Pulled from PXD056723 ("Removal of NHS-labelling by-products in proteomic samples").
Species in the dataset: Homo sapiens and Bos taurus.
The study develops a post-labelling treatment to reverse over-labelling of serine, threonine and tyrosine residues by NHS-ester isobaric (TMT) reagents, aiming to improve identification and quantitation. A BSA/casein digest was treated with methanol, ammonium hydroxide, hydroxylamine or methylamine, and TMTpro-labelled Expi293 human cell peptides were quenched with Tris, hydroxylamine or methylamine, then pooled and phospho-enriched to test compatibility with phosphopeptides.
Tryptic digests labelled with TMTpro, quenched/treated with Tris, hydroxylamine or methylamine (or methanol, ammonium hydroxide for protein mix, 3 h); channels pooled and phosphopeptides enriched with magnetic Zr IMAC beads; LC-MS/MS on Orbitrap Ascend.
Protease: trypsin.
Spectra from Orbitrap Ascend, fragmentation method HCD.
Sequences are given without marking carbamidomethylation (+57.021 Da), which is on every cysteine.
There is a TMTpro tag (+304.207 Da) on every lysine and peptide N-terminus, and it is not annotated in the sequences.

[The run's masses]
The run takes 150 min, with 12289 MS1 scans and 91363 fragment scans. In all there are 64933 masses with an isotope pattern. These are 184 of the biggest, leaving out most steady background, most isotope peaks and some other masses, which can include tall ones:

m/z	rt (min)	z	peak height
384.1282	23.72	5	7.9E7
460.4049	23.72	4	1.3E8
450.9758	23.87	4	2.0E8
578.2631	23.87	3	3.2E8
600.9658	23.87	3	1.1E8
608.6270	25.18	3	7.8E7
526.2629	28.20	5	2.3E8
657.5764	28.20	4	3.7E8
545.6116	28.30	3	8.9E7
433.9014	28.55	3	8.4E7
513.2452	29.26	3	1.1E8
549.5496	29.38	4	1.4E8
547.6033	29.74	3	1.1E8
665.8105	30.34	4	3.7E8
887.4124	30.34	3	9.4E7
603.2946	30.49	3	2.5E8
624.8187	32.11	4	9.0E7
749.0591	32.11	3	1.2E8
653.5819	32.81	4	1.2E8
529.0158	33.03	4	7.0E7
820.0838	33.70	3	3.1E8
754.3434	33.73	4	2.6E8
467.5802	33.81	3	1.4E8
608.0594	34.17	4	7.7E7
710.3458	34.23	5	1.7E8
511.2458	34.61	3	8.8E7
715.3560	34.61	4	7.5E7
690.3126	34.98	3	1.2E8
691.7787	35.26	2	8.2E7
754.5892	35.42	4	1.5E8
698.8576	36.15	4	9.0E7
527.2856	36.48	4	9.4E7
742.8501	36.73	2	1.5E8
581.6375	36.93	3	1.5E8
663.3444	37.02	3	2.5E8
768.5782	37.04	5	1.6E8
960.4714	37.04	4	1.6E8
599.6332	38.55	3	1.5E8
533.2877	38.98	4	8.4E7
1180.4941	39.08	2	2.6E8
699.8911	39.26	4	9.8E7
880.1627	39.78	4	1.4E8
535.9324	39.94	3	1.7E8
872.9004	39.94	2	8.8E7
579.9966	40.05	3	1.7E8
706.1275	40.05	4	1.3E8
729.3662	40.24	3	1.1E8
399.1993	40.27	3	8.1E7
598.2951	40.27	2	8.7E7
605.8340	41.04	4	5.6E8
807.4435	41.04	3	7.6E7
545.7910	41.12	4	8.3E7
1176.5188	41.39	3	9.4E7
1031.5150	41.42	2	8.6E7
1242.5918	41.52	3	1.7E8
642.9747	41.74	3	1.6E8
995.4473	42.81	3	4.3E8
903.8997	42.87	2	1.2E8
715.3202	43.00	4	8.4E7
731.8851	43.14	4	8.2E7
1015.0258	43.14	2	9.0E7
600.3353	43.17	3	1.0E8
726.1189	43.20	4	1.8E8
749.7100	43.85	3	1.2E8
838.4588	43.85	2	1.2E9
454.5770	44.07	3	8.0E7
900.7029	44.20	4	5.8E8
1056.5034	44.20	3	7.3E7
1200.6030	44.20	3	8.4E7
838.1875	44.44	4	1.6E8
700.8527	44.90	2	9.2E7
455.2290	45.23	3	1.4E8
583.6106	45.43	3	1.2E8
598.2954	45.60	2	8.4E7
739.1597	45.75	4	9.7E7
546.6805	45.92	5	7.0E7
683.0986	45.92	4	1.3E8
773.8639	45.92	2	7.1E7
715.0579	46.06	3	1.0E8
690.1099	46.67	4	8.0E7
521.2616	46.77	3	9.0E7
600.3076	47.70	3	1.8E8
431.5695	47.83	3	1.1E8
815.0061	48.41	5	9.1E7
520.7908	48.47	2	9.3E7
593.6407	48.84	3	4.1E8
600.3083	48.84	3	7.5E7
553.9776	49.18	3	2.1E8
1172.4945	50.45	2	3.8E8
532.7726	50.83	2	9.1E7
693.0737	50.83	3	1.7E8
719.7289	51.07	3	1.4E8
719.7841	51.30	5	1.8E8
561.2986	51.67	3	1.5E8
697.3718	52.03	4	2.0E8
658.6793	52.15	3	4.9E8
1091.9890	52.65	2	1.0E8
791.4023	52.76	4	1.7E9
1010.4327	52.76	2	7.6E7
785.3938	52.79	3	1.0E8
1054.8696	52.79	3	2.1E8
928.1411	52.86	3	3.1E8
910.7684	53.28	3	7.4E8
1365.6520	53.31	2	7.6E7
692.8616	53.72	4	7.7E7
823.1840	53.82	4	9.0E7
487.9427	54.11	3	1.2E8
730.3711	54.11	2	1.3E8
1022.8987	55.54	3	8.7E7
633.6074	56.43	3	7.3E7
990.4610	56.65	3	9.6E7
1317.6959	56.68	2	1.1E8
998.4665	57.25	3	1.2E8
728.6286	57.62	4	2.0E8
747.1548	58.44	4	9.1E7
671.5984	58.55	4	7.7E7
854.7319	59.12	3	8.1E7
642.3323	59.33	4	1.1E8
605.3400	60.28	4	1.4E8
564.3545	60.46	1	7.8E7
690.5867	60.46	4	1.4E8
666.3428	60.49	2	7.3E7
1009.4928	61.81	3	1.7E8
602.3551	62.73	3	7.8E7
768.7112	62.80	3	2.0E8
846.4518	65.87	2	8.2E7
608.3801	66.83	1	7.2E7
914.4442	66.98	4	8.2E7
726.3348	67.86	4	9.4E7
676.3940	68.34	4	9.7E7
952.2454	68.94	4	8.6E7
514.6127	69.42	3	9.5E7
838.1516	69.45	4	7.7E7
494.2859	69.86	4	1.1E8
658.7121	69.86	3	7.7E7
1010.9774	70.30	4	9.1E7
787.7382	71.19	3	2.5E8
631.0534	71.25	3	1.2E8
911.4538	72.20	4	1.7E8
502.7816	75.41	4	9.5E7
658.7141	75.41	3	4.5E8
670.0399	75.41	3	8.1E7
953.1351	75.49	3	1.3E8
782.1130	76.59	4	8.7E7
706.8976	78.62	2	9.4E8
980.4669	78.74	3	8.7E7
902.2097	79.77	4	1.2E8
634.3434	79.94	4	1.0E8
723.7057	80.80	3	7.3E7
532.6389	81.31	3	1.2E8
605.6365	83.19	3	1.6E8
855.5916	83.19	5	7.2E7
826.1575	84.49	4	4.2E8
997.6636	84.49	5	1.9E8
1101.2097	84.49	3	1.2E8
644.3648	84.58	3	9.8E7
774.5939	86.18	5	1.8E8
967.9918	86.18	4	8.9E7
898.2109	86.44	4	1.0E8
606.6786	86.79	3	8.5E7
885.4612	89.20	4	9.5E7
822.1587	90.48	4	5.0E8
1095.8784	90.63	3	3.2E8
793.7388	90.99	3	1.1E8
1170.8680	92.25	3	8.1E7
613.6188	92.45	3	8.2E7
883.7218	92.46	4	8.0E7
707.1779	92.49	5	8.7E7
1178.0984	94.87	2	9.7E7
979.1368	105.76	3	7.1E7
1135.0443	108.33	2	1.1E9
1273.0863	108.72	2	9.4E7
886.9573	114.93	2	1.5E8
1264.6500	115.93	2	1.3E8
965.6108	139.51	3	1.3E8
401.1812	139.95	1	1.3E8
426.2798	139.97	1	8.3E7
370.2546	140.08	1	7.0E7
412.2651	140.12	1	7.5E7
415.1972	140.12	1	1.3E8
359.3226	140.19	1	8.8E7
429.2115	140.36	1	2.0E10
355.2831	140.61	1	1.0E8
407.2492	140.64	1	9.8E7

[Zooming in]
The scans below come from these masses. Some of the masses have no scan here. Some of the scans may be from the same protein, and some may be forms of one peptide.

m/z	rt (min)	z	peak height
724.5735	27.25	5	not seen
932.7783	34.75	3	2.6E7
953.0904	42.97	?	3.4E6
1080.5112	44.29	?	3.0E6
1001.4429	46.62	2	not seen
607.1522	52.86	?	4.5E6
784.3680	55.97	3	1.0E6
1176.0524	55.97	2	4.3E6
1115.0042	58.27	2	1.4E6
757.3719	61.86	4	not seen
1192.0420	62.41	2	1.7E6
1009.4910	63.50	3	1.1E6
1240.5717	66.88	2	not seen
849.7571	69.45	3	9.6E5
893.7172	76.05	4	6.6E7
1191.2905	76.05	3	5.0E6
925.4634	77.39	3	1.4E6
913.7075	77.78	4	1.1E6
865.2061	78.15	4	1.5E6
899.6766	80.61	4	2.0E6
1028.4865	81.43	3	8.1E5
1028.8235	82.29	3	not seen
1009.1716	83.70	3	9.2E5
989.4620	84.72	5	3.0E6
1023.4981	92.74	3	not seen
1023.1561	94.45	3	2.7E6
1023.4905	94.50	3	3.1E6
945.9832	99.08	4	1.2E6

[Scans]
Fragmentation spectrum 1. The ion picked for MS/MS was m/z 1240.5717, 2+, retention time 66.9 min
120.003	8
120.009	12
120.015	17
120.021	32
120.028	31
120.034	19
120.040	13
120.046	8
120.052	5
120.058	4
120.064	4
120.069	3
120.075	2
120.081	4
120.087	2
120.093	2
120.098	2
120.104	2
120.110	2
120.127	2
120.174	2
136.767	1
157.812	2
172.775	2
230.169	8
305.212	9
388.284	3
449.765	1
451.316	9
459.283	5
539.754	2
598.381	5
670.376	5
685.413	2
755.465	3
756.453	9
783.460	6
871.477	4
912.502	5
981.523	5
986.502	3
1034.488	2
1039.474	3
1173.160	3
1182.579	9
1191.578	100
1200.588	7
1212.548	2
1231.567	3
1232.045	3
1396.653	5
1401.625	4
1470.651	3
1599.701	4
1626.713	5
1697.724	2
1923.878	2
Candidate peptides:
- PGPNIES[Phospho]GNEDDDASFK, 99%
Peak labels:
- 1191.58: precursor-H3PO4^2
- 756.45: y(4)
- 451.32: y(1)
- 305.21: whole tag
- 783.46: b(5)
- 981.52: b(7)-H3PO4
- 670.38: b(4)
- 598.38: y(2)
- 912.50: b(6)
- 459.28: b(2)
- 1626.71: b(13)-H3PO4
- 1396.65: b(11)-H3PO4
- 1401.63: y(10)
- 871.48: y(5)
- 120.08: Imm-F
- 1599.70: y(12)-H3PO4
- 755.47: a(5)
- 1470.65: y(11)-H3PO4
- 1231.57: precursor-H2O^2
- 986.50: y(6)
- 1232.05: precursor-NH3^2
- 1697.72: b(14)-H3PO4
- 685.41: y(3)
- 1923.88: y(15)-H3PO4
- 1212.55: y(8)-H2O

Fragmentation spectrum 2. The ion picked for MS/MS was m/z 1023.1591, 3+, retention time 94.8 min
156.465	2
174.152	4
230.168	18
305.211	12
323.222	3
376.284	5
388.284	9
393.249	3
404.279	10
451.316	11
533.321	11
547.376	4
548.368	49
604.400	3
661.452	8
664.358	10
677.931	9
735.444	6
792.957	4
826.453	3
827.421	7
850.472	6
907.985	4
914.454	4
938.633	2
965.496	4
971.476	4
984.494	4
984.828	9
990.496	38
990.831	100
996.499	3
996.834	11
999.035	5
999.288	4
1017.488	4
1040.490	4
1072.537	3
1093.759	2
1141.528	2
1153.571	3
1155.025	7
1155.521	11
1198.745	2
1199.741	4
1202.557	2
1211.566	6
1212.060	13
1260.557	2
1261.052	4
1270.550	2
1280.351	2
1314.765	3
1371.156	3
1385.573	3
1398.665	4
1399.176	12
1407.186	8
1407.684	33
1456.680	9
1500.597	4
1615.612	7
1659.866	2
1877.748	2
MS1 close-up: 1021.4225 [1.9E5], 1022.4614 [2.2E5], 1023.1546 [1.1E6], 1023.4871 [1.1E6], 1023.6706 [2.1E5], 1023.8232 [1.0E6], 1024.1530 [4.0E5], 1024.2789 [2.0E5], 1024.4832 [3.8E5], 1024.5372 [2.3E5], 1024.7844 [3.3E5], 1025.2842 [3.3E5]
Candidate peptides:
- VEMYSGS[Phospho]DDDDDFNKLPK, 98%
Peak labels:
- 990.83: precursor-H3PO4^3+i
- 548.37: y(2)
- 990.50: precursor-H3PO4^3
- 1212.06: b(16)-H3PO4^2+i
- 305.21: whole tag
- 451.32: y(1)
- 1155.52: b(8)-H3PO4
- 533.32: b(2)
- 404.28: b(1)
- 664.36: b(3)
- 677.93: y(6)^2
- 661.45: y(3)
- 827.42: b(4)
- 1615.61: b(12)-H3PO4
- 1155.03: b(15)-H3PO4^2
- 850.47: y(9)^2
- 1211.57: b(16)-H3PO4^2
- 735.44: y(7)^2
- 376.28: a(1)
- 907.99: y(10)^2
- 792.96: y(8)^2
- 1261.05: b(16)^2+i
- 965.50: y(11)^2
- 1017.49: precursor-NH3^3
- 1500.60: b(11)-H3PO4
- 547.38: y(4)^2
- 914.45: b(5)
- 1040.49: b(7)-H3PO4
- 971.48: b(6)
- 1153.57: y(15)-H3PO4^2
- 1385.57: b(10)-H3PO4
- 604.40: y(5)^2
- 1260.56: b(16)^2
- 1270.55: b(9)-H3PO4
- 1093.76: y(4)
- 1202.56: y(15)^2

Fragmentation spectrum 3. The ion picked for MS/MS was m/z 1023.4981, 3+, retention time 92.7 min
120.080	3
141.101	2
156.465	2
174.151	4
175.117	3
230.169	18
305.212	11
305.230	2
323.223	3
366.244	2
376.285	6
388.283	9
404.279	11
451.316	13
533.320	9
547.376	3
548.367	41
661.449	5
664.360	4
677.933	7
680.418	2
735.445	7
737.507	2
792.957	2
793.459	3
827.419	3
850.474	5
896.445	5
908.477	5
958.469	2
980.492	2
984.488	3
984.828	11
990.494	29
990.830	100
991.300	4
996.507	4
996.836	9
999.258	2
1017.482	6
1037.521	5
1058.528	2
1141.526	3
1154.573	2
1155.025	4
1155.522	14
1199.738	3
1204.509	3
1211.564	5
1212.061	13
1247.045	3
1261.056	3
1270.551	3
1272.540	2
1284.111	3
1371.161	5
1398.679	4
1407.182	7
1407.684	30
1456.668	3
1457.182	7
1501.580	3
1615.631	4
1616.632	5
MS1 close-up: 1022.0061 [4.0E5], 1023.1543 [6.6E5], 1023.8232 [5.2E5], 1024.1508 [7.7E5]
Candidate peptides:
- VEMYS[Phospho]GSDDDDDFNKLPK selected as M+1, 95%
Peak labels:
- 990.83: precursor-H3PO4^3+i
- 548.37: y(2)
- 990.49: precursor-H3PO4^3
- 1155.52: b(8)-H3PO4
- 1212.06: b(16)-H3PO4^2+i
- 451.32: y(1)
- 305.21: whole tag
- 404.28: b(1)
- 533.32: b(2)
- 677.93: y(6)^2
- 735.45: y(7)^2
- 376.29: a(1)
- 1017.48: precursor-NH3^3
- 1616.63: b(12)-H3PO4+i
- 1211.56: b(16)-H3PO4^2
- 896.45: b(5)-H3PO4
- 661.45: y(3)
- 1037.52: y(13)^2
- 850.47: y(9)^2
- 1155.03: b(15)-H3PO4^2
- 664.36: b(3)
- 1615.63: b(12)-H3PO4
- 827.42: b(4)
- 547.38: y(4)^2
- 1270.55: b(9)-H3PO4
- 793.46: y(8)^2+i
- 120.08: Imm-F
- 792.96: y(8)^2

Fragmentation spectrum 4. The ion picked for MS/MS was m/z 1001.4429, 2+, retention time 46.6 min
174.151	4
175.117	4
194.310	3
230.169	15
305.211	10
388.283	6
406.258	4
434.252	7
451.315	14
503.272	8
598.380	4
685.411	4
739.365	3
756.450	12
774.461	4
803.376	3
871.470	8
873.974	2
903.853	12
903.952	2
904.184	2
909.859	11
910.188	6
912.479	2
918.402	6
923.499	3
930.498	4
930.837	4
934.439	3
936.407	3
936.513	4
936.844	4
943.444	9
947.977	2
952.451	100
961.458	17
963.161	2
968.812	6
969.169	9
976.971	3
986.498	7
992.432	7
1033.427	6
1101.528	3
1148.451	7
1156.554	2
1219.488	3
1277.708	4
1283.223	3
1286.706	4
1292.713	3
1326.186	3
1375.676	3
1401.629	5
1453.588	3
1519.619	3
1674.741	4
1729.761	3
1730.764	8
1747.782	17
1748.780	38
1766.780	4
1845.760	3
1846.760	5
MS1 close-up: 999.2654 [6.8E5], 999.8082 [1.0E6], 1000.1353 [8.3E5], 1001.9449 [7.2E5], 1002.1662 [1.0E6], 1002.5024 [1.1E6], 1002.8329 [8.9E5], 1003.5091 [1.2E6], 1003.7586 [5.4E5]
Relative to scan 1, this peptide measures about 478.26 Da lighter. Recurring here: scan 1's y(1), y(2), y(3), y(4), y(5), y(6) and y(10). Shifted by that mass: scan 1's b(6) to 434.25 (b(1) here).
Candidate peptides:
- ES[Phospho]GNEDDDASFK, 99%
Peak labels:
- 952.45: precursor-H3PO4^2
- 451.32: y(1)
- 756.45: y(4)
- 305.21: whole tag
- 503.27: b(2)-H3PO4
- 871.47: y(5)
- 1148.45: b(8)-H3PO4
- 986.50: y(6)
- 992.43: precursor-H2O^2
- 434.25: b(1)
- 1033.43: b(7)-H3PO4
- 918.40: b(6)-H3PO4
- 1401.63: y(10)
- 406.26: a(1)
- 685.41: y(3)
- 598.38: y(2)
- 1101.53: y(7)
- 1453.59: b(11)-H3PO4
- 803.38: b(5)-H3PO4
- 1219.49: b(9)-H3PO4

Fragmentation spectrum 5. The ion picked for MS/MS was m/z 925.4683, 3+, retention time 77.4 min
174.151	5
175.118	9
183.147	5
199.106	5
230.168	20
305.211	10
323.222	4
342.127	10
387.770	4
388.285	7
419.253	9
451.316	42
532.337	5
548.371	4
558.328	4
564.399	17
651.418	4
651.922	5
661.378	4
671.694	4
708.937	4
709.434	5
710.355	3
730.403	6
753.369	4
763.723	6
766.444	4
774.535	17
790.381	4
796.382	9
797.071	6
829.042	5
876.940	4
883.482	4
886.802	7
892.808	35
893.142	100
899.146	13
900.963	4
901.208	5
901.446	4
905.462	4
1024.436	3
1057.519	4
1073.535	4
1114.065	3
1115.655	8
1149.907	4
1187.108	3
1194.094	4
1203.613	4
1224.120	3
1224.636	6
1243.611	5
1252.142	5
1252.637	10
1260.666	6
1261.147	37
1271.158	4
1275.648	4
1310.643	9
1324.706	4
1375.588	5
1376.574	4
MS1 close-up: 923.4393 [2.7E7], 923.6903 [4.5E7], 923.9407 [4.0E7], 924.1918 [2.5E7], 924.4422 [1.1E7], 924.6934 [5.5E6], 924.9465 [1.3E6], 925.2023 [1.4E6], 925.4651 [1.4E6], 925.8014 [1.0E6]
Candidate peptides:
- NIES[Phospho]GNEDDDASFKIK, 99%
Peak labels:
- 893.14: precursor-H3PO4^3+i
- 451.32: y(1)
- 892.81: precursor-H3PO4^3
- 564.40: y(2)
- 305.21: whole tag
- 419.25: b(1)
- 730.40: b(4)-H3PO4
- 709.43: y(7)^2+i
- 651.92: y(6)^2+i
- 1375.59: b(10)-H3PO4
- 532.34: b(2)
- 661.38: b(3)
- 651.42: y(6)^2
- 766.44: y(8)^2
- 708.94: y(7)^2

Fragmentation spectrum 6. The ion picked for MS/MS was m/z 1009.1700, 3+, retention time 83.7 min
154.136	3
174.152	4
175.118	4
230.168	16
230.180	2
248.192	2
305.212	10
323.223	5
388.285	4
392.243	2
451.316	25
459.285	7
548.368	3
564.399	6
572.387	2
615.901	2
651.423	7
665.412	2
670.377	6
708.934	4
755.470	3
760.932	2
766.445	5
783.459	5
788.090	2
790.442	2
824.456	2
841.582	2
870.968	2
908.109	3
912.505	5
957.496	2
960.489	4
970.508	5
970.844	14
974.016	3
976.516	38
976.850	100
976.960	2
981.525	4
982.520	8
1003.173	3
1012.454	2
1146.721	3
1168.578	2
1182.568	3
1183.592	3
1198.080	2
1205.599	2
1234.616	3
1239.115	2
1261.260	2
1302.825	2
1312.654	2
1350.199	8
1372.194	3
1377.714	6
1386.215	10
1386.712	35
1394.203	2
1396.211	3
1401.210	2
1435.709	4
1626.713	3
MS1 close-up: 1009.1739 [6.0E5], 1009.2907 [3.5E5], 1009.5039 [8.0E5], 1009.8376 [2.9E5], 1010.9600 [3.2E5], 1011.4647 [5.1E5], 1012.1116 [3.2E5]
Relative to scan 5, this peptide measures about 251.11 Da heavier. Shared peaks include that scan's y(1), y(2), y(6)^2, y(7)^2 and y(8)^2. Moved by the same mass: scan 5's b(2) to 783.46 (b(5) here).
Candidate peptides:
- PGPNIES[Phospho]GNEDDDASFKIK, 99%
Peak labels:
- 976.85: precursor-H3PO4^3+i
- 976.52: precursor-H3PO4^3
- 451.32: y(1)
- 305.21: whole tag
- 651.42: y(6)^2
- 459.29: b(2)
- 670.38: b(4)
- 564.40: y(2)
- 912.51: b(6)
- 766.45: y(8)^2
- 783.46: b(5)
- 708.93: y(7)^2
- 981.53: b(7)-H3PO4
- 755.47: a(5)
- 1626.71: b(13)-H3PO4
- 1003.17: precursor-H2O^3
- 974.02: y(12)^2
- 1182.57: b(17)-H3PO4^2
- 1239.12: b(18)-H3PO4^2
- 615.90: y(5)^2
- 572.39: y(4)^2

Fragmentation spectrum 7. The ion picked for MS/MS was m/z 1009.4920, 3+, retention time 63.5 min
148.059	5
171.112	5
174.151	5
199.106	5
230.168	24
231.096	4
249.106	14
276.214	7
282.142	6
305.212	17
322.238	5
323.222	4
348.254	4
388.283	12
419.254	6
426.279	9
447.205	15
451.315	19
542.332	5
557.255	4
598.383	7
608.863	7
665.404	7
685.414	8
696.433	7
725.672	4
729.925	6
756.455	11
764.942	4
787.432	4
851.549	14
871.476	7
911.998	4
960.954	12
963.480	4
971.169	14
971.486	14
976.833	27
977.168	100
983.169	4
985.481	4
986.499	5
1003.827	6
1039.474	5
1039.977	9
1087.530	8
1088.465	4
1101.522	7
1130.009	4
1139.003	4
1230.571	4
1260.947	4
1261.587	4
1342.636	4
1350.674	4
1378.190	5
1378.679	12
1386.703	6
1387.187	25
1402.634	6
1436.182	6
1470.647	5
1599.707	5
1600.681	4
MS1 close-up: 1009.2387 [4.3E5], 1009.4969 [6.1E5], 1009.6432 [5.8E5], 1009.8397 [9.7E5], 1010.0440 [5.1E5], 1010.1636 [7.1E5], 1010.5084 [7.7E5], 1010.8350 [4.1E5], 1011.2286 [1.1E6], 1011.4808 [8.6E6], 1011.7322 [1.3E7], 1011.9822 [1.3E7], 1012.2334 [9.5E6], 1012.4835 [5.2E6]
Relative to scan 1, this peptide measures about 546.33 Da heavier. Shared peaks include scan 1's y(1), y(2), y(3), y(4), y(5) and y(6).
Candidate peptides:
- NKPGPNIES[Phospho]GNEDDDASFK, 99%
Peak labels:
- 976.83: precursor-H3PO4^3
- 451.32: y(1)
- 305.21: whole tag
- 851.55: b(2)
- 756.46: y(4)
- 1039.98: y(17)-H3PO4^2+i
- 426.28: b(2)^2
- 685.41: y(3)
- 598.38: y(2)
- 871.48: y(5)
- 665.40: b(7)^2
- 608.86: b(6)^2
- 1101.52: y(7)
- 729.93: b(8)^2
- 419.25: b(1)
- 1003.83: precursor-NH3^3
- 1039.47: y(17)-H3PO4^2
- 1470.65: y(11)-H3PO4
- 1599.71: y(12)-H3PO4
- 986.50: y(6)
- 963.48: b(12)^2
- 1088.47: y(17)^2
- 1230.57: y(8)

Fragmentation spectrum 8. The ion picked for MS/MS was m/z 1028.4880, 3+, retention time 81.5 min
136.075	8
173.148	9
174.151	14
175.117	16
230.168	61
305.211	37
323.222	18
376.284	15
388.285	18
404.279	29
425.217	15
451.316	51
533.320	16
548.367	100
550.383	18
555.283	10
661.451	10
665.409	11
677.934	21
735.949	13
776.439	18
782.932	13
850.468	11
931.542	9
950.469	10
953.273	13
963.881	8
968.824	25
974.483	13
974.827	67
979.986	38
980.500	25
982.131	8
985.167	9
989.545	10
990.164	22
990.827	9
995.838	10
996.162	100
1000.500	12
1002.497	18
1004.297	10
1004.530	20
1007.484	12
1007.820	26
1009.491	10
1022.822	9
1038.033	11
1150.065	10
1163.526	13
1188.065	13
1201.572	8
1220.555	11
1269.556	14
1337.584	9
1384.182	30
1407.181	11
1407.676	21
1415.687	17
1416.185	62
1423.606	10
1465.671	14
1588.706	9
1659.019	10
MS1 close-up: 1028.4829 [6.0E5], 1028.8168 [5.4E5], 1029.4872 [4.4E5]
Candidate peptides:
- VEM[Oxidation]YS[Phospho]GSDDDDDFNKLPK, 45%
- VEM[Oxidation]Y[Phospho]SGSDDDDDFNKLPK, 30%
- VEM[Oxidation]YSGS[Phospho]DDDDDFNKLPK, 15%
Peak labels (first sequence):
- 548.37: y(2)
- 451.32: y(1)
- 305.21: whole tag
- 404.28: b(1)
- 677.93: y(6)^2
- 533.32: b(2)
- 376.28: a(1)
- 1000.50: y(12)-NH3^2
- 850.47: y(9)^2
- 661.45: y(3)
- 136.08: Imm-Y

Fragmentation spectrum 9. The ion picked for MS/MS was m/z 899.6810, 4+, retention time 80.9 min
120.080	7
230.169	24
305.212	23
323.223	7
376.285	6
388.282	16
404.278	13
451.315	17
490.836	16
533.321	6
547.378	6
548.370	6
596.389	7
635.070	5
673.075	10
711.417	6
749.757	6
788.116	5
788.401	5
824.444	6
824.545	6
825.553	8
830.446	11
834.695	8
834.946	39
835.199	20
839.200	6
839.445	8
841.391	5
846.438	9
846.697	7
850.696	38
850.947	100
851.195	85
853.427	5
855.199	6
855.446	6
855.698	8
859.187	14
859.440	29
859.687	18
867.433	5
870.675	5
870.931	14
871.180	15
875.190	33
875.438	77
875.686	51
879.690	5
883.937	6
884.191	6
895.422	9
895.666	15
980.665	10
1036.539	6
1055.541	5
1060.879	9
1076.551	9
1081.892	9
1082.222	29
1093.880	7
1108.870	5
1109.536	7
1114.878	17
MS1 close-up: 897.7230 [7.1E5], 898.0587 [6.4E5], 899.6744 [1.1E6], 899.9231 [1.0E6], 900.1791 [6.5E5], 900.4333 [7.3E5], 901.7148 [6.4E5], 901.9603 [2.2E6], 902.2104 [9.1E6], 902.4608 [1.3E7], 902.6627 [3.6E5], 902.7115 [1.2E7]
Candidate peptides:
- VEM[Oxidation]YS[Phospho]GS[Phospho]DDDDDFNKLPKK, 40%
- VEM[Oxidation]Y[Phospho]S[Phospho]GSDDDDDFNKLPKK, 30%
- VEM[Oxidation]Y[Phospho]SGS[Phospho]DDDDDFNKLPKK, 30%
Peak labels (first sequence):
- 875.44: precursor-H3PO4^4+i
- 875.69: precursor-H3PO4^4+2i
- 875.19: precursor-H3PO4^4
- 305.21: whole tag
- 451.32: y(1)
- 490.84: y(3)^2
- 895.67: precursor-NH3^4+i
- 404.28: b(1)
- 980.67: y(3)
- 673.08: y(9)^3
- 895.42: precursor-NH3^4
- 120.08: Imm-F
- 596.39: y(7)^3
- 533.32: b(2)
- 376.29: a(1)
- 547.38: y(4)^2
- 711.42: y(10)^3
- 749.76: y(11)^3

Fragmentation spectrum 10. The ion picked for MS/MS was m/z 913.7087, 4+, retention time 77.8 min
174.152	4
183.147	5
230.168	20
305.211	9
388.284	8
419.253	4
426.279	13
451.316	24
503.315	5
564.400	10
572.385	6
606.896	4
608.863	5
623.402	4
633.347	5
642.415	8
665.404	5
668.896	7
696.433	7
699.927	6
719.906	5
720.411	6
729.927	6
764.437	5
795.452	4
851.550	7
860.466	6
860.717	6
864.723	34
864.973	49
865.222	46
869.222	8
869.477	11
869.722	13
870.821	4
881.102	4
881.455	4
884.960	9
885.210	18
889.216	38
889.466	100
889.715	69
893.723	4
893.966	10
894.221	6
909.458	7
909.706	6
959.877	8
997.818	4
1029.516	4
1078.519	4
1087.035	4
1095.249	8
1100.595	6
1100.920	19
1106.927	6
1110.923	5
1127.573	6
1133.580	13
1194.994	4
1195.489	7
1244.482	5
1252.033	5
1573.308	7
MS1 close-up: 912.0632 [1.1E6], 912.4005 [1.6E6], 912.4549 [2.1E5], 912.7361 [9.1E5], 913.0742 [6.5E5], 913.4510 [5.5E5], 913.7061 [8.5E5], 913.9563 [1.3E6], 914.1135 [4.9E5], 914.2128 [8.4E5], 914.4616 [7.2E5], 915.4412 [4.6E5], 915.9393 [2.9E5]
Against scan 7, this peptide measures about 625.35 Da heavier. Recurring here: scan 7's b(1), b(2), b(2)^2, b(6)^2, b(7)^2, b(8)^2 and y(1).
Candidate peptides:
- NKPGPNIES[Phospho]GNEDDDAS[Phospho]FKIK, 99%
Peak labels:
- 889.47: precursor-H3PO4^4+i
- 889.72: precursor-H3PO4^4+2i
- 889.22: precursor-H3PO4^4
- 451.32: y(1)
- 426.28: b(2)^2
- 564.40: y(2)
- 305.21: whole tag
- 642.42: y(6)-H3PO4^2
- 909.46: precursor-NH3^4
- 851.55: b(2)
- 572.39: y(4)^2
- 909.71: precursor-NH3^4+i
- 699.93: y(7)-H3PO4^2
- 729.93: b(8)^2
- 503.32: b(4)^2
- 608.86: b(6)^2
- 665.40: b(7)^2
- 764.44: b(9)-H3PO4^2
- 419.25: b(1)
- 1087.04: b(15)-H3PO4^2
- 606.90: y(5)-H3PO4^2
- 1029.52: b(14)-H3PO4^2

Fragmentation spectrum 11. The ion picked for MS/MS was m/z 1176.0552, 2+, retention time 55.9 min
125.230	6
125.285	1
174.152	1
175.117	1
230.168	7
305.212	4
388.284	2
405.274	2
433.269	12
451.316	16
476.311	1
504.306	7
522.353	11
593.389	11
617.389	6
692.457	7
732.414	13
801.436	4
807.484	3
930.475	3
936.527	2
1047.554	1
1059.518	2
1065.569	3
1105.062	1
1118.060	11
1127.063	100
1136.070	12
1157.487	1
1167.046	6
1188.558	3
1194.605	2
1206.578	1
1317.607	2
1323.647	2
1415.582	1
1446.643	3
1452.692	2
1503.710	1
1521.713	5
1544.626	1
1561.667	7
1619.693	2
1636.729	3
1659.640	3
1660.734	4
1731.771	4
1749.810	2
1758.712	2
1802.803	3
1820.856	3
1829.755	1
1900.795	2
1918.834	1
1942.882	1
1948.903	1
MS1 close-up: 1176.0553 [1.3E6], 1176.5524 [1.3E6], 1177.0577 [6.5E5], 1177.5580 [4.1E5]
Candidate peptides:
- QALDS[Phospho]EEEEEDVAAK, 99%
Peak labels:
- 1127.06: precursor-H3PO4^2
- 451.32: y(1)
- 732.41: b(4)
- 433.27: b(1)
- 593.39: y(3)
- 522.35: y(2)
- 692.46: y(4)
- 1561.67: b(11)-H3PO4
- 504.31: b(2)
- 617.39: b(3)
- 1167.05: precursor-H2O^2
- 1521.71: y(11)-H3PO4
- 1660.73: b(12)-H3PO4
- 305.21: whole tag
- 801.44: b(5)-H3PO4
- 1731.77: b(13)-H3PO4
- 1065.57: y(7)
- 1636.73: y(12)-H3PO4
- 807.48: y(5)
- 1188.56: b(8)-H3PO4
- 1802.80: b(14)-H3PO4
- 1820.86: y(14)-H3PO4
- 1659.64: b(11)
- 930.48: b(6)-H3PO4
- 1446.64: b(10)-H3PO4
- 1619.69: y(11)
- 1758.71: b(12)
- 1749.81: y(13)-H3PO4
- 1323.65: y(9)
- 1059.52: b(7)-H3PO4
- 936.53: y(6)
- 1900.80: b(14)
- 405.27: a(1)
- 1317.61: b(9)-H3PO4
- 1194.61: y(8)
- 1452.69: y(10)
- 1829.76: b(13)
- 1544.63: b(10)
- 476.31: a(2)
- 1918.83: y(14)
- 1157.49: b(7)
- 1047.55: y(7)-H2O
- 1415.58: b(9)

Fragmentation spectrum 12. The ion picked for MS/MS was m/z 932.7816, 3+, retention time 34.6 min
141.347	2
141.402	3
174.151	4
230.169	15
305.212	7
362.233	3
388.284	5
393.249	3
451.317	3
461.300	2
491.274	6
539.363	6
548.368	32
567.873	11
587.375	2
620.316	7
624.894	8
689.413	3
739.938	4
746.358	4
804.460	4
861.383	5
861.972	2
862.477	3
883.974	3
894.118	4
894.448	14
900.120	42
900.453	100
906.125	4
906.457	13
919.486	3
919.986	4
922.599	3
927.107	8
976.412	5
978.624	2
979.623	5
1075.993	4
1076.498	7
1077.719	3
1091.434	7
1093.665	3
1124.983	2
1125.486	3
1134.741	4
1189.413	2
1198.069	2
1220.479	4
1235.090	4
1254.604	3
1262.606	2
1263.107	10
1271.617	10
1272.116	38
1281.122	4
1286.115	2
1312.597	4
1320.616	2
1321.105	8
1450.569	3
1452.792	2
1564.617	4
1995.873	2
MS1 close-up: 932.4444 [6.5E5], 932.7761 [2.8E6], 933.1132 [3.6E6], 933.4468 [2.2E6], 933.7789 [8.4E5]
Candidate peptides:
- GEEGS[Phospho]DDDETENGPKPK, 99%
Peak labels:
- 900.45: precursor-H3PO4^3+i
- 900.12: precursor-H3PO4^3
- 548.37: y(2)
- 567.87: y(5)^2
- 927.11: precursor-NH3^3
- 624.89: y(6)^2
- 305.21: whole tag
- 1076.50: b(15)-H3PO4^2+i
- 1091.43: b(8)-H3PO4
- 620.32: b(3)
- 539.36: y(4)^2
- 491.27: b(2)
- 976.41: b(7)-H3PO4
- 861.38: b(6)-H3PO4
- 1075.99: b(15)-H3PO4^2
- 1134.74: y(5)
- 1564.62: b(12)-H3PO4
- 746.36: b(5)-H3PO4
- 919.99: y(11)^2+i
- 739.94: y(8)^2
- 1220.48: b(9)-H3PO4
- 804.46: y(9)^2
- 1125.49: b(15)^2+i
- 451.32: y(1)
- 1077.72: y(4)
- 1450.57: b(11)-H3PO4
- 862.48: y(10)^2+i
- 919.49: y(11)^2
- 689.41: y(7)^2
- 362.23: b(1)
- 861.97: y(10)^2
- 1124.98: b(15)^2
- 1189.41: b(8)
- 587.38: GPK internal

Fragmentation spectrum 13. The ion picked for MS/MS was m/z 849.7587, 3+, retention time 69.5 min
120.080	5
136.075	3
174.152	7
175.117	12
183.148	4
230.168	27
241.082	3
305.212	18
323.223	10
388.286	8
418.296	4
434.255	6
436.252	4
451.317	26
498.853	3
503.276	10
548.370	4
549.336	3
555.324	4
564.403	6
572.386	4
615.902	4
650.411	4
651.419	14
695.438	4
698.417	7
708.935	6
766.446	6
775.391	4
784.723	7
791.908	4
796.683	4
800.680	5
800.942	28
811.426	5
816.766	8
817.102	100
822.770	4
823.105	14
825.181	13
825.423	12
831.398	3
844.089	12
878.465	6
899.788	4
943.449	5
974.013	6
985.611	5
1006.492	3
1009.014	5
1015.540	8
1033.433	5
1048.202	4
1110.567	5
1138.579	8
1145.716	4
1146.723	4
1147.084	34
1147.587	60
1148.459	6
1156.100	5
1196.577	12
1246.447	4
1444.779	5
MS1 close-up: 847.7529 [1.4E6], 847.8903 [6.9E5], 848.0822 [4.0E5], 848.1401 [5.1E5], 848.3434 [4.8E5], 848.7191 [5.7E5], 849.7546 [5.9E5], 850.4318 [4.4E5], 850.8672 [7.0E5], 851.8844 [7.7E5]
Against scan 5, this peptide measures about 227.13 Da lighter. Shared peaks include that scan's y(1), y(2), y(6)^2, y(7)^2 and y(8)^2. Moved by the same mass: scan 5's b(3) to 434.26 (b(1) here).
Candidate peptides:
- ES[Phospho]GNEDDDASFKIK, 99%
Peak labels:
- 817.10: precursor-H3PO4^3
- 451.32: y(1)
- 305.21: whole tag
- 651.42: y(6)^2
- 844.09: precursor-NH3^3
- 503.28: b(2)-H3PO4
- 708.94: y(7)^2
- 766.45: y(8)^2
- 974.01: y(12)^2
- 564.40: y(2)
- 1148.46: b(8)-H3PO4
- 434.26: b(1)
- 943.45: b(12)-H3PO4^2
- 1033.43: b(7)-H3PO4
- 120.08: Imm-F
- 615.90: y(5)^2
- 572.39: y(4)^2
- 498.85: y(3)^2

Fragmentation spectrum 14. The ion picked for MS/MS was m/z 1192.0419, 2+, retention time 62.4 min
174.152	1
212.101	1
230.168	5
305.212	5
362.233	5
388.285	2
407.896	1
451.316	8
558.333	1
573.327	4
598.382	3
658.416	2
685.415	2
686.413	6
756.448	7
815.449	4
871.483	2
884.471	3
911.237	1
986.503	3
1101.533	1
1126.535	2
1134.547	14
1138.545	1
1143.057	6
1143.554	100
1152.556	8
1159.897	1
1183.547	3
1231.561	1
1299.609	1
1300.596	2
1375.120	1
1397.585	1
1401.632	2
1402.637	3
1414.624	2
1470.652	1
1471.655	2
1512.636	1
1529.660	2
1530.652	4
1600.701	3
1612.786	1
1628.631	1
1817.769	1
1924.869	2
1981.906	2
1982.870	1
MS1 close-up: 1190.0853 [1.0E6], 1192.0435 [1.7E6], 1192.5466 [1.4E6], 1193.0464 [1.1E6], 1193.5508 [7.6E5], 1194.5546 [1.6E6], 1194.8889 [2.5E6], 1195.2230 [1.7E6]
Relative to scan 1, this peptide measures about 97.06 Da lighter. Shared peaks include that scan's y(1), y(2), y(3), y(4), y(5), y(6) and y(10). Shifted by that mass: that scan's b(2) to 362.23 (b(1) here), b(4) to 573.33 (b(3) here), b(5) to 686.41 (b(4) here), b(6) to 815.45 (b(5) here).
Candidate peptides:
- GPNIES[Phospho]GNEDDDASFK, 99%
Peak labels:
- 451.32: y(1)
- 756.45: y(4)
- 1143.06: precursor-H3PO4^2
- 686.41: b(4)
- 305.21: whole tag
- 362.23: b(1)
- 573.33: b(3)
- 815.45: b(5)
- 598.38: y(2)
- 1600.70: b(13)-H3PO4
- 884.47: b(6)-H3PO4
- 986.50: y(6)
- 1402.64: y(10)+i
- 871.48: y(5)
- 1529.66: b(12)-H3PO4
- 1401.63: y(10)
- 658.42: a(4)
- 1414.62: b(11)-H3PO4
- 685.42: y(3)
- 1471.66: y(11)-H3PO4+i
- 1299.61: b(10)-H3PO4
- 1101.53: y(7)
- 1470.65: y(11)-H3PO4
- 1397.59: b(10)

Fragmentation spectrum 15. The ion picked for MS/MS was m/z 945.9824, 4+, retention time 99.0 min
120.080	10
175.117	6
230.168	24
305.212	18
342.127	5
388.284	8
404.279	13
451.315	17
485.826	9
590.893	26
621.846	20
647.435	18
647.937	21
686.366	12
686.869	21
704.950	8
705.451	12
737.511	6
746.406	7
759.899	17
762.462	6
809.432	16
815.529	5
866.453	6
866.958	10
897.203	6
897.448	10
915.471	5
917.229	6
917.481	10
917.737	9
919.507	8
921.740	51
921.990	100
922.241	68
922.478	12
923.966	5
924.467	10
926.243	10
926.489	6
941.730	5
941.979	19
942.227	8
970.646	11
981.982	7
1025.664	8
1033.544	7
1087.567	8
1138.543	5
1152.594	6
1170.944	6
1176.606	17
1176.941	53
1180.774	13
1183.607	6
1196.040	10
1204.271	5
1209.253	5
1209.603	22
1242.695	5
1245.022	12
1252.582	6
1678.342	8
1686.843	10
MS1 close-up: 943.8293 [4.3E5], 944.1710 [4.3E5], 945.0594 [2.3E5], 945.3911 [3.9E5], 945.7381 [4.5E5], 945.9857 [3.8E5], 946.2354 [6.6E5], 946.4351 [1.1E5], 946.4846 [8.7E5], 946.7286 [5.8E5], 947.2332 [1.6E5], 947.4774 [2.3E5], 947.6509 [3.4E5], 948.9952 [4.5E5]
Candidate peptides:
- KGGEFDEFVNDDT[Phospho]DDDLPISKK, 99%
Peak labels:
- 590.89: y(5)^2
- 647.94: y(6)^2+i
- 621.85: b(6)^2
- 941.98: precursor-NH3^4+i
- 647.44: y(6)^2
- 305.21: whole tag
- 451.32: y(1)
- 759.90: b(8)^2
- 809.43: b(9)^2
- 1180.77: y(5)
- 686.37: b(7)^2
- 705.45: y(7)^2+i
- 970.65: y(3)
- 120.08: Imm-F
- 866.96: b(10)^2+i
- 924.47: b(11)^2+i
- 485.83: y(3)^2
- 704.95: y(7)^2
- 942.23: precursor-NH3^4+2i
- 1033.54: y(13)-H3PO4^2
- 762.46: y(8)^2
- 737.51: b(1)
- 866.45: b(10)^2
- 923.97: b(11)^2
- 941.73: precursor-NH3^4
- 1242.70: b(6)

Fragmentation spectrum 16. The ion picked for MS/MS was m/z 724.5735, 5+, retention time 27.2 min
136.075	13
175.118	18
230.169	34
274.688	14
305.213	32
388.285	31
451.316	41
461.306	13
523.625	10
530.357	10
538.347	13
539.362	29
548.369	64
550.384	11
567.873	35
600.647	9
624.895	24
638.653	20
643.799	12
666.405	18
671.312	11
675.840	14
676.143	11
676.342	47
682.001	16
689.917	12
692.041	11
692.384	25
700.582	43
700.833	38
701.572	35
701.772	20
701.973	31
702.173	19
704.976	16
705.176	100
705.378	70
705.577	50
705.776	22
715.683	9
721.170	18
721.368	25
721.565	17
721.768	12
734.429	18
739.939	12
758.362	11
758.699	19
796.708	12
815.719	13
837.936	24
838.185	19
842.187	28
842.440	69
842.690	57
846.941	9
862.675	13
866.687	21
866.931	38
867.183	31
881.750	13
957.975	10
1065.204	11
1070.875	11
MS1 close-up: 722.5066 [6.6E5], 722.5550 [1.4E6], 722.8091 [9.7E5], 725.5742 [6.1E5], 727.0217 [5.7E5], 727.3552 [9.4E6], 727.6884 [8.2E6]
Against scan 12, the neutral mass is about 822.51 Da heavier. Recurring here: scan 12's y(1), y(2), y(4)^2, y(5)^2, y(6)^2 and y(8)^2.
Candidate peptides:
- RHPKGEEGS[Phospho]DDDETENGPKPK, 90%
Peak labels:
- 548.37: y(2)
- 451.32: y(1)
- 567.87: y(5)^2
- 305.21: whole tag
- 539.36: y(4)^2
- 721.37: precursor-NH3^5+i
- 624.90: y(6)^2
- 721.17: precursor-NH3^5
- 721.57: precursor-NH3^5+2i
- 704.98: precursor-H3PO4^5
- 274.69: y(2)^2
- 739.94: y(8)^2
- 721.77: precursor-NH3^5+3i
- 671.31: b(12)^3
- 530.36: y(2)-H2O

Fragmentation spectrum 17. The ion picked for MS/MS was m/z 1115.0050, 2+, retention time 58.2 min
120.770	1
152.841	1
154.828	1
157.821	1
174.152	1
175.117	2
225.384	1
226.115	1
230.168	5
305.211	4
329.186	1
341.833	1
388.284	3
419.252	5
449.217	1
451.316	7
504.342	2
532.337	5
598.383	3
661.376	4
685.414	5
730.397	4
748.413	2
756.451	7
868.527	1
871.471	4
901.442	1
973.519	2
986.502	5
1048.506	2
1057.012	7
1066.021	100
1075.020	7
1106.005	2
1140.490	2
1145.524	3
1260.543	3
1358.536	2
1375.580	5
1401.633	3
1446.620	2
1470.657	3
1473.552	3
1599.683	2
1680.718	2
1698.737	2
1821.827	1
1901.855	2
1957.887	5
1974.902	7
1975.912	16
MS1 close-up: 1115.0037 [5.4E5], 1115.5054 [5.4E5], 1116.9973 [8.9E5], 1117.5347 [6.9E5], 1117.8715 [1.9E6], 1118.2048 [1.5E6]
Against scan 14, this peptide measures about 154.07 Da lighter. Recurring here: scan 14's y(1), y(2), y(3), y(4), y(5), y(6) and y(10). Moved by the same mass: that scan's b(3) to 419.25 (b(1) here), b(4) to 532.34 (b(2) here), b(5) to 661.38 (b(3) here).
Candidate peptides:
- NIES[Phospho]GNEDDDASFK, 99%
Peak labels:
- 1066.02: precursor-H3PO4^2
- 451.32: y(1)
- 756.45: y(4)
- 419.25: b(1)
- 532.34: b(2)
- 685.41: y(3)
- 986.50: y(6)
- 1375.58: b(10)-H3PO4
- 305.21: whole tag
- 871.47: y(5)
- 661.38: b(3)
- 730.40: b(4)-H3PO4
- 598.38: y(2)
- 1473.55: b(10)
- 1470.66: y(11)-H3PO4
- 1401.63: y(10)
- 1145.52: b(8)-H3PO4
- 1446.62: b(11)-H3PO4
- 504.34: a(2)
- 1599.68: y(12)-H3PO4
- 1358.54: b(9)
- 1680.72: b(13)-H3PO4
- 1106.01: precursor-H2O^2

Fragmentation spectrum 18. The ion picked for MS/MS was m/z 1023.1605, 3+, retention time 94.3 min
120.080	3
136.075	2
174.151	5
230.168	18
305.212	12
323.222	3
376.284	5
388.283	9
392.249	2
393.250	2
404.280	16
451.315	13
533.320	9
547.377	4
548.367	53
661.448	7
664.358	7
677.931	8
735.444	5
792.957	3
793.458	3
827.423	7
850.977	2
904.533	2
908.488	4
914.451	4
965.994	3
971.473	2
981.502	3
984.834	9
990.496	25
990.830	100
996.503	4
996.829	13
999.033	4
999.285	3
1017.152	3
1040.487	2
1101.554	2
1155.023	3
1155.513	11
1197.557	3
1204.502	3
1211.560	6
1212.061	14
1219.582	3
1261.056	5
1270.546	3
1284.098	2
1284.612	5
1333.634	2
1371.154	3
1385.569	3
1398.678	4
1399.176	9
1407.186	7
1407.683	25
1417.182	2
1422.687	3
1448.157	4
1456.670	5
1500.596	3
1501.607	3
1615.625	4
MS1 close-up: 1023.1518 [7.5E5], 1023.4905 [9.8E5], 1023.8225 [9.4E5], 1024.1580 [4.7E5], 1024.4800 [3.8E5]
Same precursor as scan 2 and at about the same time. Shared peaks include that scan's b(6), y(1), y(2), y(3), y(4)^2, y(6)^2, y(7)^2 and y(8)^2.
Candidate peptides:
- VEMYSGS[Phospho]DDDDDFNKLPK, 99%
Peak labels:
- 548.37: y(2)
- 990.50: precursor-H3PO4^3
- 404.28: b(1)
- 1212.06: b(16)-H3PO4^2+i
- 451.32: y(1)
- 305.21: whole tag
- 1155.51: b(8)-H3PO4
- 533.32: b(2)
- 677.93: y(6)^2
- 664.36: b(3)
- 827.42: b(4)
- 661.45: y(3)
- 1211.56: b(16)-H3PO4^2
- 376.28: a(1)
- 735.44: y(7)^2
- 914.45: b(5)
- 547.38: y(4)^2
- 1615.63: b(12)-H3PO4
- 793.46: y(8)^2+i
- 1155.02: b(15)-H3PO4^2
- 1017.15: precursor-H2O^3
- 1501.61: b(11)-H3PO4+i
- 1385.57: b(10)-H3PO4
- 792.96: y(8)^2
- 120.08: Imm-F
- 1270.55: b(9)-H3PO4
- 1500.60: b(11)-H3PO4
- 1040.49: b(7)-H3PO4
- 136.08: Imm-Y
- 971.47: b(6)

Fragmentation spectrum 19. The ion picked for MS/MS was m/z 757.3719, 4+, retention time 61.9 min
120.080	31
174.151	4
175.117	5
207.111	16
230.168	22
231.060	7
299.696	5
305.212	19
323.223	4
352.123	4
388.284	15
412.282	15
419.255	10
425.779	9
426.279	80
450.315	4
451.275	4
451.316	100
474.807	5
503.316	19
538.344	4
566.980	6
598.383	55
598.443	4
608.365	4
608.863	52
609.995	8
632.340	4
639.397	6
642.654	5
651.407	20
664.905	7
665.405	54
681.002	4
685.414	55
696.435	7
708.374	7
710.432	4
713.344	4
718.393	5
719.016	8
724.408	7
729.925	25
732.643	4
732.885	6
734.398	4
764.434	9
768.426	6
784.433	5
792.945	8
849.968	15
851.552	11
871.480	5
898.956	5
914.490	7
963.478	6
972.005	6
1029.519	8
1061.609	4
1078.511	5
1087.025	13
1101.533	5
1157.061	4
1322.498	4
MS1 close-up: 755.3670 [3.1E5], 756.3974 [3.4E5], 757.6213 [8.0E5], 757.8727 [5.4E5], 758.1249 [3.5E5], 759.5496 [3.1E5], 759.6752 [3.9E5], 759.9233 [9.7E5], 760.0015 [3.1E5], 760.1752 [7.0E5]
Same neutral mass as scan 7, in a different charge state, but 2 min earlier. Recurring here: that scan's b(7)^2, b(8)^2, b(12)^2, y(1), y(2), y(3), y(5) and y(7).
Candidate peptides:
- NKPGPNIES[Phospho]GNEDDDASFK, 99%
Peak labels:
- 451.32: y(1)
- 426.28: b(2)^2
- 685.41: y(3)
- 598.38: y(2)
- 665.41: b(7)^2
- 608.86: b(6)^2
- 120.08: Imm-F
- 729.93: b(8)^2
- 503.32: b(4)^2
- 305.21: whole tag
- 849.97: b(11)-H3PO4^2
- 1087.03: b(15)-H3PO4^2
- 851.55: b(2)
- 419.26: b(1)
- 764.43: b(9)-H3PO4^2
- 792.95: b(10)-H3PO4^2
- 1029.52: b(14)-H3PO4^2
- 231.06: DD internal
- 914.49: b(12)-H3PO4^2
- 732.89: precursor-H3PO4^4
- 963.48: b(12)^2
- 972.01: b(13)-H3PO4^2
- 871.48: y(5)
- 299.70: y(2)^2
- 474.81: b(3)^2
- 1101.53: y(7)
- 1078.51: b(14)^2
- 898.96: b(11)^2

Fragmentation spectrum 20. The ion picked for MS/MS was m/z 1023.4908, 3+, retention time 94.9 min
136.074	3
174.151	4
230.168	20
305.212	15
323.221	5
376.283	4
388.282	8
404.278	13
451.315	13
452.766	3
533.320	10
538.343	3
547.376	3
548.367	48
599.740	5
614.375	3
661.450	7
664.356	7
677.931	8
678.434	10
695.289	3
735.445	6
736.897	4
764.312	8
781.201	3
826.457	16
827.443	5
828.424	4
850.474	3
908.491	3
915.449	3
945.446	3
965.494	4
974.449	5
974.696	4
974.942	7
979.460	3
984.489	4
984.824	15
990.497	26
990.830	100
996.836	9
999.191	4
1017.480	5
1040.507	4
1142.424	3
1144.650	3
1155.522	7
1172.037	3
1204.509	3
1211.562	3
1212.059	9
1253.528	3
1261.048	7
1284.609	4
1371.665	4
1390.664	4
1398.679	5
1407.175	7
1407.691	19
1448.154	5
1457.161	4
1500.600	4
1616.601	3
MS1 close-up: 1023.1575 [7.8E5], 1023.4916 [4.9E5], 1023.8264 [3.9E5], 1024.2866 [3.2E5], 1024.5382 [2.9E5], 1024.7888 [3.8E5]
Candidate peptides:
- VEMYS[Phospho]GSDDDDDFNKLPK selected as M+1, 60%
- VEMYSGS[Phospho]DDDDDFNKLPK selected as M+1, 40%
Peak labels (first sequence):
- 990.83: precursor-H3PO4^3+i
- 548.37: y(2)
- 990.50: precursor-H3PO4^3
- 305.21: whole tag
- 404.28: b(1)
- 451.32: y(1)
- 678.43: y(6)^2+i
- 533.32: b(2)
- 1212.06: b(16)-H3PO4^2+i
- 677.93: y(6)^2
- 1155.52: b(8)-H3PO4
- 661.45: y(3)
- 664.36: b(3)
- 735.45: y(7)^2
- 1017.48: precursor-NH3^3
- 1500.60: b(11)-H3PO4
- 965.49: y(11)^2
- 376.28: a(1)
- 850.47: y(9)^2
- 136.07: Imm-Y
- 1211.56: b(16)-H3PO4^2
- 547.38: y(4)^2

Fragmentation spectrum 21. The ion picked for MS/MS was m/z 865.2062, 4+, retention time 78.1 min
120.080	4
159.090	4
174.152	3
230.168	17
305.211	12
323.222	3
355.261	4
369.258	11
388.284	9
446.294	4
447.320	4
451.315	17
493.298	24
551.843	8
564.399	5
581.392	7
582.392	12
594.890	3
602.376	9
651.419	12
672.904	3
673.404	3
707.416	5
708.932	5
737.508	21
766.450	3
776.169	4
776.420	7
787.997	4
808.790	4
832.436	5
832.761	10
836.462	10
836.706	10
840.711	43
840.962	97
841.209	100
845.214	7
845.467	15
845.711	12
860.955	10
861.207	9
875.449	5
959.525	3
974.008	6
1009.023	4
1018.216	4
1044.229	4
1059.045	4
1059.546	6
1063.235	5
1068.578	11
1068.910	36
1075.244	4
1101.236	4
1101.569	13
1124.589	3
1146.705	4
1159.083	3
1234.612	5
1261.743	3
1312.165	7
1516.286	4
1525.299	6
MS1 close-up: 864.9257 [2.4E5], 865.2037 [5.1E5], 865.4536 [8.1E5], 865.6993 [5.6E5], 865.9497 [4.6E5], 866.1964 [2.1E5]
Compared with scan 6, the neutral mass is about 432.31 Da heavier. Recurring here: scan 6's y(1), y(2), y(6)^2, y(7)^2, y(8)^2 and y(12)^2.
Candidate peptides:
- KPGPNIES[Phospho]GNEDDDASFKIK, 99%
Peak labels:
- 841.21: precursor-H3PO4^4+2i
- 840.96: precursor-H3PO4^4+i
- 840.71: precursor-H3PO4^4
- 737.51: b(1)
- 451.32: y(1)
- 305.21: whole tag
- 651.42: y(6)^2
- 369.26: b(1)^2
- 860.96: precursor-NH3^4
- 861.21: precursor-NH3^4+i
- 551.84: b(5)^2
- 1312.17: y(19)-H3PO4^2
- 974.01: y(12)^2
- 707.42: b(8)-H3PO4^2
- 564.40: y(2)
- 708.93: y(7)^2
- 446.29: b(3)^2
- 120.08: Imm-F
- 673.40: b(7)^2+i
- 672.90: b(7)^2
- 766.45: y(8)^2

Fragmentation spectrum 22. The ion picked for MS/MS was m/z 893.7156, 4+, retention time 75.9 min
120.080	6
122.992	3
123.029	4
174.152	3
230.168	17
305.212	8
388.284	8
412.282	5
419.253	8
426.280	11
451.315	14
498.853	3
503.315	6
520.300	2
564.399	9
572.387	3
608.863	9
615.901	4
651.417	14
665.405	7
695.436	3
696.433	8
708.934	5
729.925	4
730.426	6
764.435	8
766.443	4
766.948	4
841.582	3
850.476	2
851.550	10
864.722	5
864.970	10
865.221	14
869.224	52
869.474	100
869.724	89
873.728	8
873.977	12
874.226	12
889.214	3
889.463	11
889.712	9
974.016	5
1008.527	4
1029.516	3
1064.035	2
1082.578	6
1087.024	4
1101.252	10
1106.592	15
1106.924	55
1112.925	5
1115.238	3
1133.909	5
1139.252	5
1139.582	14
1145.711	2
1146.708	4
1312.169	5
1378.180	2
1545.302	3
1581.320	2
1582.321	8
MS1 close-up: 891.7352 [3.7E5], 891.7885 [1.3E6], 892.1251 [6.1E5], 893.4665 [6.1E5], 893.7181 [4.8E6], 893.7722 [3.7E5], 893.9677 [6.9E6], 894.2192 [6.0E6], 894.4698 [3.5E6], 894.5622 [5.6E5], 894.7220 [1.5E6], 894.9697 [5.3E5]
Relative to scan 10, the neutral mass is about 79.97 Da lighter. Recurring here: scan 10's b(2)^2, b(4)^2, b(6)^2, b(7)^2, b(8)^2, y(1), y(2) and y(4)^2.
Candidate peptides:
- NKPGPNIES[Phospho]GNEDDDASFKIK, 99%
Peak labels:
- 869.47: precursor-H3PO4^4+i
- 869.72: precursor-H3PO4^4+2i
- 869.22: precursor-H3PO4^4
- 451.32: y(1)
- 651.42: y(6)^2
- 426.28: b(2)^2
- 889.46: precursor-NH3^4
- 851.55: b(2)
- 608.86: b(6)^2
- 564.40: y(2)
- 889.71: precursor-NH3^4+i
- 305.21: whole tag
- 419.25: b(1)
- 764.44: b(9)-H3PO4^2
- 665.41: b(7)^2
- 730.43: b(8)^2+i
- 120.08: Imm-F
- 503.32: b(4)^2
- 974.02: y(12)^2
- 708.93: y(7)^2
- 1312.17: y(19)-H3PO4^2
- 766.95: y(8)^2+i
- 1087.02: b(15)-H3PO4^2
- 1008.53: y(13)-H3PO4^2
- 729.93: b(8)^2
- 615.90: y(5)^2
- 766.44: y(8)^2
- 1029.52: b(14)-H3PO4^2
- 889.21: precursor-H2O^4
- 572.39: y(4)^2
- 498.85: y(3)^2

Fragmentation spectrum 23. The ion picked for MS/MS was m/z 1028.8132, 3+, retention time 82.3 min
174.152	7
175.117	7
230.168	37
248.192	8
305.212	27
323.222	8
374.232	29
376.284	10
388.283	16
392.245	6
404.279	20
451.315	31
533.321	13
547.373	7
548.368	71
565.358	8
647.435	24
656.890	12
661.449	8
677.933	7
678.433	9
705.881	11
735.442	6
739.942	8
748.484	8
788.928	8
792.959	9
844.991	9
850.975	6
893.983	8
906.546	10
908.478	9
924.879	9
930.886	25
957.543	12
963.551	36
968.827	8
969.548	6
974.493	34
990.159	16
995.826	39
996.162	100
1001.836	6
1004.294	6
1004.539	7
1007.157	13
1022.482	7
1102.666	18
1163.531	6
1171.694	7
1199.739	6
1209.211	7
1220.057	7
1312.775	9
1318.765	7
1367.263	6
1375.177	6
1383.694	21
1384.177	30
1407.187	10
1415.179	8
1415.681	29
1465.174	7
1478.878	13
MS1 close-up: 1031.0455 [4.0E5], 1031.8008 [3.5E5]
Candidate peptides:
- VEM[Oxidation]Y[Phospho]SGSDDDDDFNKLPK selected as M+1, 35%
- VEM[Oxidation]YS[Phospho]GSDDDDDFNKLPK selected as M+1, 35%
- VEM[Oxidation]YSGS[Phospho]DDDDDFNKLPK selected as M+1, 10%
- VEM[Oxidation]Y[Phospho]SGSDDDDDFN[Deamidated]KLPK, 10%
Peak labels (first sequence):
- 996.16: precursor-H3PO4^3+i
- 548.37: y(2)
- 995.83: precursor-H3PO4^3
- 451.32: y(1)
- 305.21: whole tag
- 404.28: b(1)
- 533.32: b(2)
- 1007.16: precursor-CH4SO^3
- 376.28: a(1)
- 792.96: y(8)^2
- 678.43: y(6)^2+i
- 661.45: y(3)
- 677.93: y(6)^2
- 547.37: y(4)^2
- 1022.48: precursor-H2O^3
- 735.44: y(7)^2

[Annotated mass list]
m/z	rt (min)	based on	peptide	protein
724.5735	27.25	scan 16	RHPKGEEGS[Phospho]DDDETENGPKPK	CTR9
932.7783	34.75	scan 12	GEEGS[Phospho]DDDETENGPKPK	CTR9
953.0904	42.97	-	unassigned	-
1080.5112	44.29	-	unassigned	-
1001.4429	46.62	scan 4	ES[Phospho]GNEDDDASFK	EIF5B
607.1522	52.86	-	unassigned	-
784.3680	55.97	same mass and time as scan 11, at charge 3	QALDS[Phospho]EEEEEDVAAK	RETREG2
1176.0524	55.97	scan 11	QALDS[Phospho]EEEEEDVAAK	RETREG2
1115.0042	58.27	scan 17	NIES[Phospho]GNEDDDASFK	EIF5B
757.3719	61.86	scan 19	NKPGPNIES[Phospho]GNEDDDASFK	EIF5B
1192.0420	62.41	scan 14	GPNIES[Phospho]GNEDDDASFK	EIF5B
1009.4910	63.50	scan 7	NKPGPNIES[Phospho]GNEDDDASFK	EIF5B
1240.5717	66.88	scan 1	PGPNIES[Phospho]GNEDDDASFK	EIF5B
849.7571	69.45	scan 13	ES[Phospho]GNEDDDASFKIK	EIF5B
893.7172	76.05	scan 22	NKPGPNIES[Phospho]GNEDDDASFKIK	EIF5B
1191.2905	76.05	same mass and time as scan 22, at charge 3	NKPGPNIES[Phospho]GNEDDDASFKIK	EIF5B
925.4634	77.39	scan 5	NIES[Phospho]GNEDDDASFKIK	EIF5B
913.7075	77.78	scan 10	NKPGPNIES[Phospho]GNEDDDAS[Phospho]FKIK	EIF5B
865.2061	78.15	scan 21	KPGPNIES[Phospho]GNEDDDASFKIK	EIF5B
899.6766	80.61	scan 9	VEM[Oxidation]YS[Phospho]GS[Phospho]DDDDDFNKLPKK (site uncertain)	EIF5B
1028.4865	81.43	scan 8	VEM[Oxidation]YS[Phospho]GSDDDDDFNKLPK (site uncertain)	EIF5B
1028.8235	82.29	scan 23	VEM[Oxidation]Y[Phospho]SGSDDDDDFNKLPK selected as M+1 (modification uncertain)	EIF5B
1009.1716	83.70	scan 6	PGPNIES[Phospho]GNEDDDASFKIK	EIF5B
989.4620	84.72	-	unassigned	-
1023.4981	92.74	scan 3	VEMYS[Phospho]GSDDDDDFNKLPK selected as M+1	EIF5B
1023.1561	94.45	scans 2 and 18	VEMYSGS[Phospho]DDDDDFNKLPK	EIF5B
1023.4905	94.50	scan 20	VEMYS[Phospho]GSDDDDDFNKLPK selected as M+1 (site uncertain)	EIF5B
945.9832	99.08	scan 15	KGGEFDEFVNDDT[Phospho]DDDLPISKK	CTR9

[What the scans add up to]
- Scans 1, 2, 3, 4, 5, 6, 7, 8, 9, 10, 13, 14, 17, 18, 19, 20, 21, 22 and 23: 12 peptides of Eukaryotic translation initiation factor 5B (EIF5B, O60841). These scans cover residues 131-149 and 206-226 of its 1220 residues.
- Scans 12, 15 and 16: 3 peptides of RNA polymerase-associated protein CTR9 homolog (CTR9, Q6PD62). These scans cover residues 913-934 and 962-982 of its 1173 residues.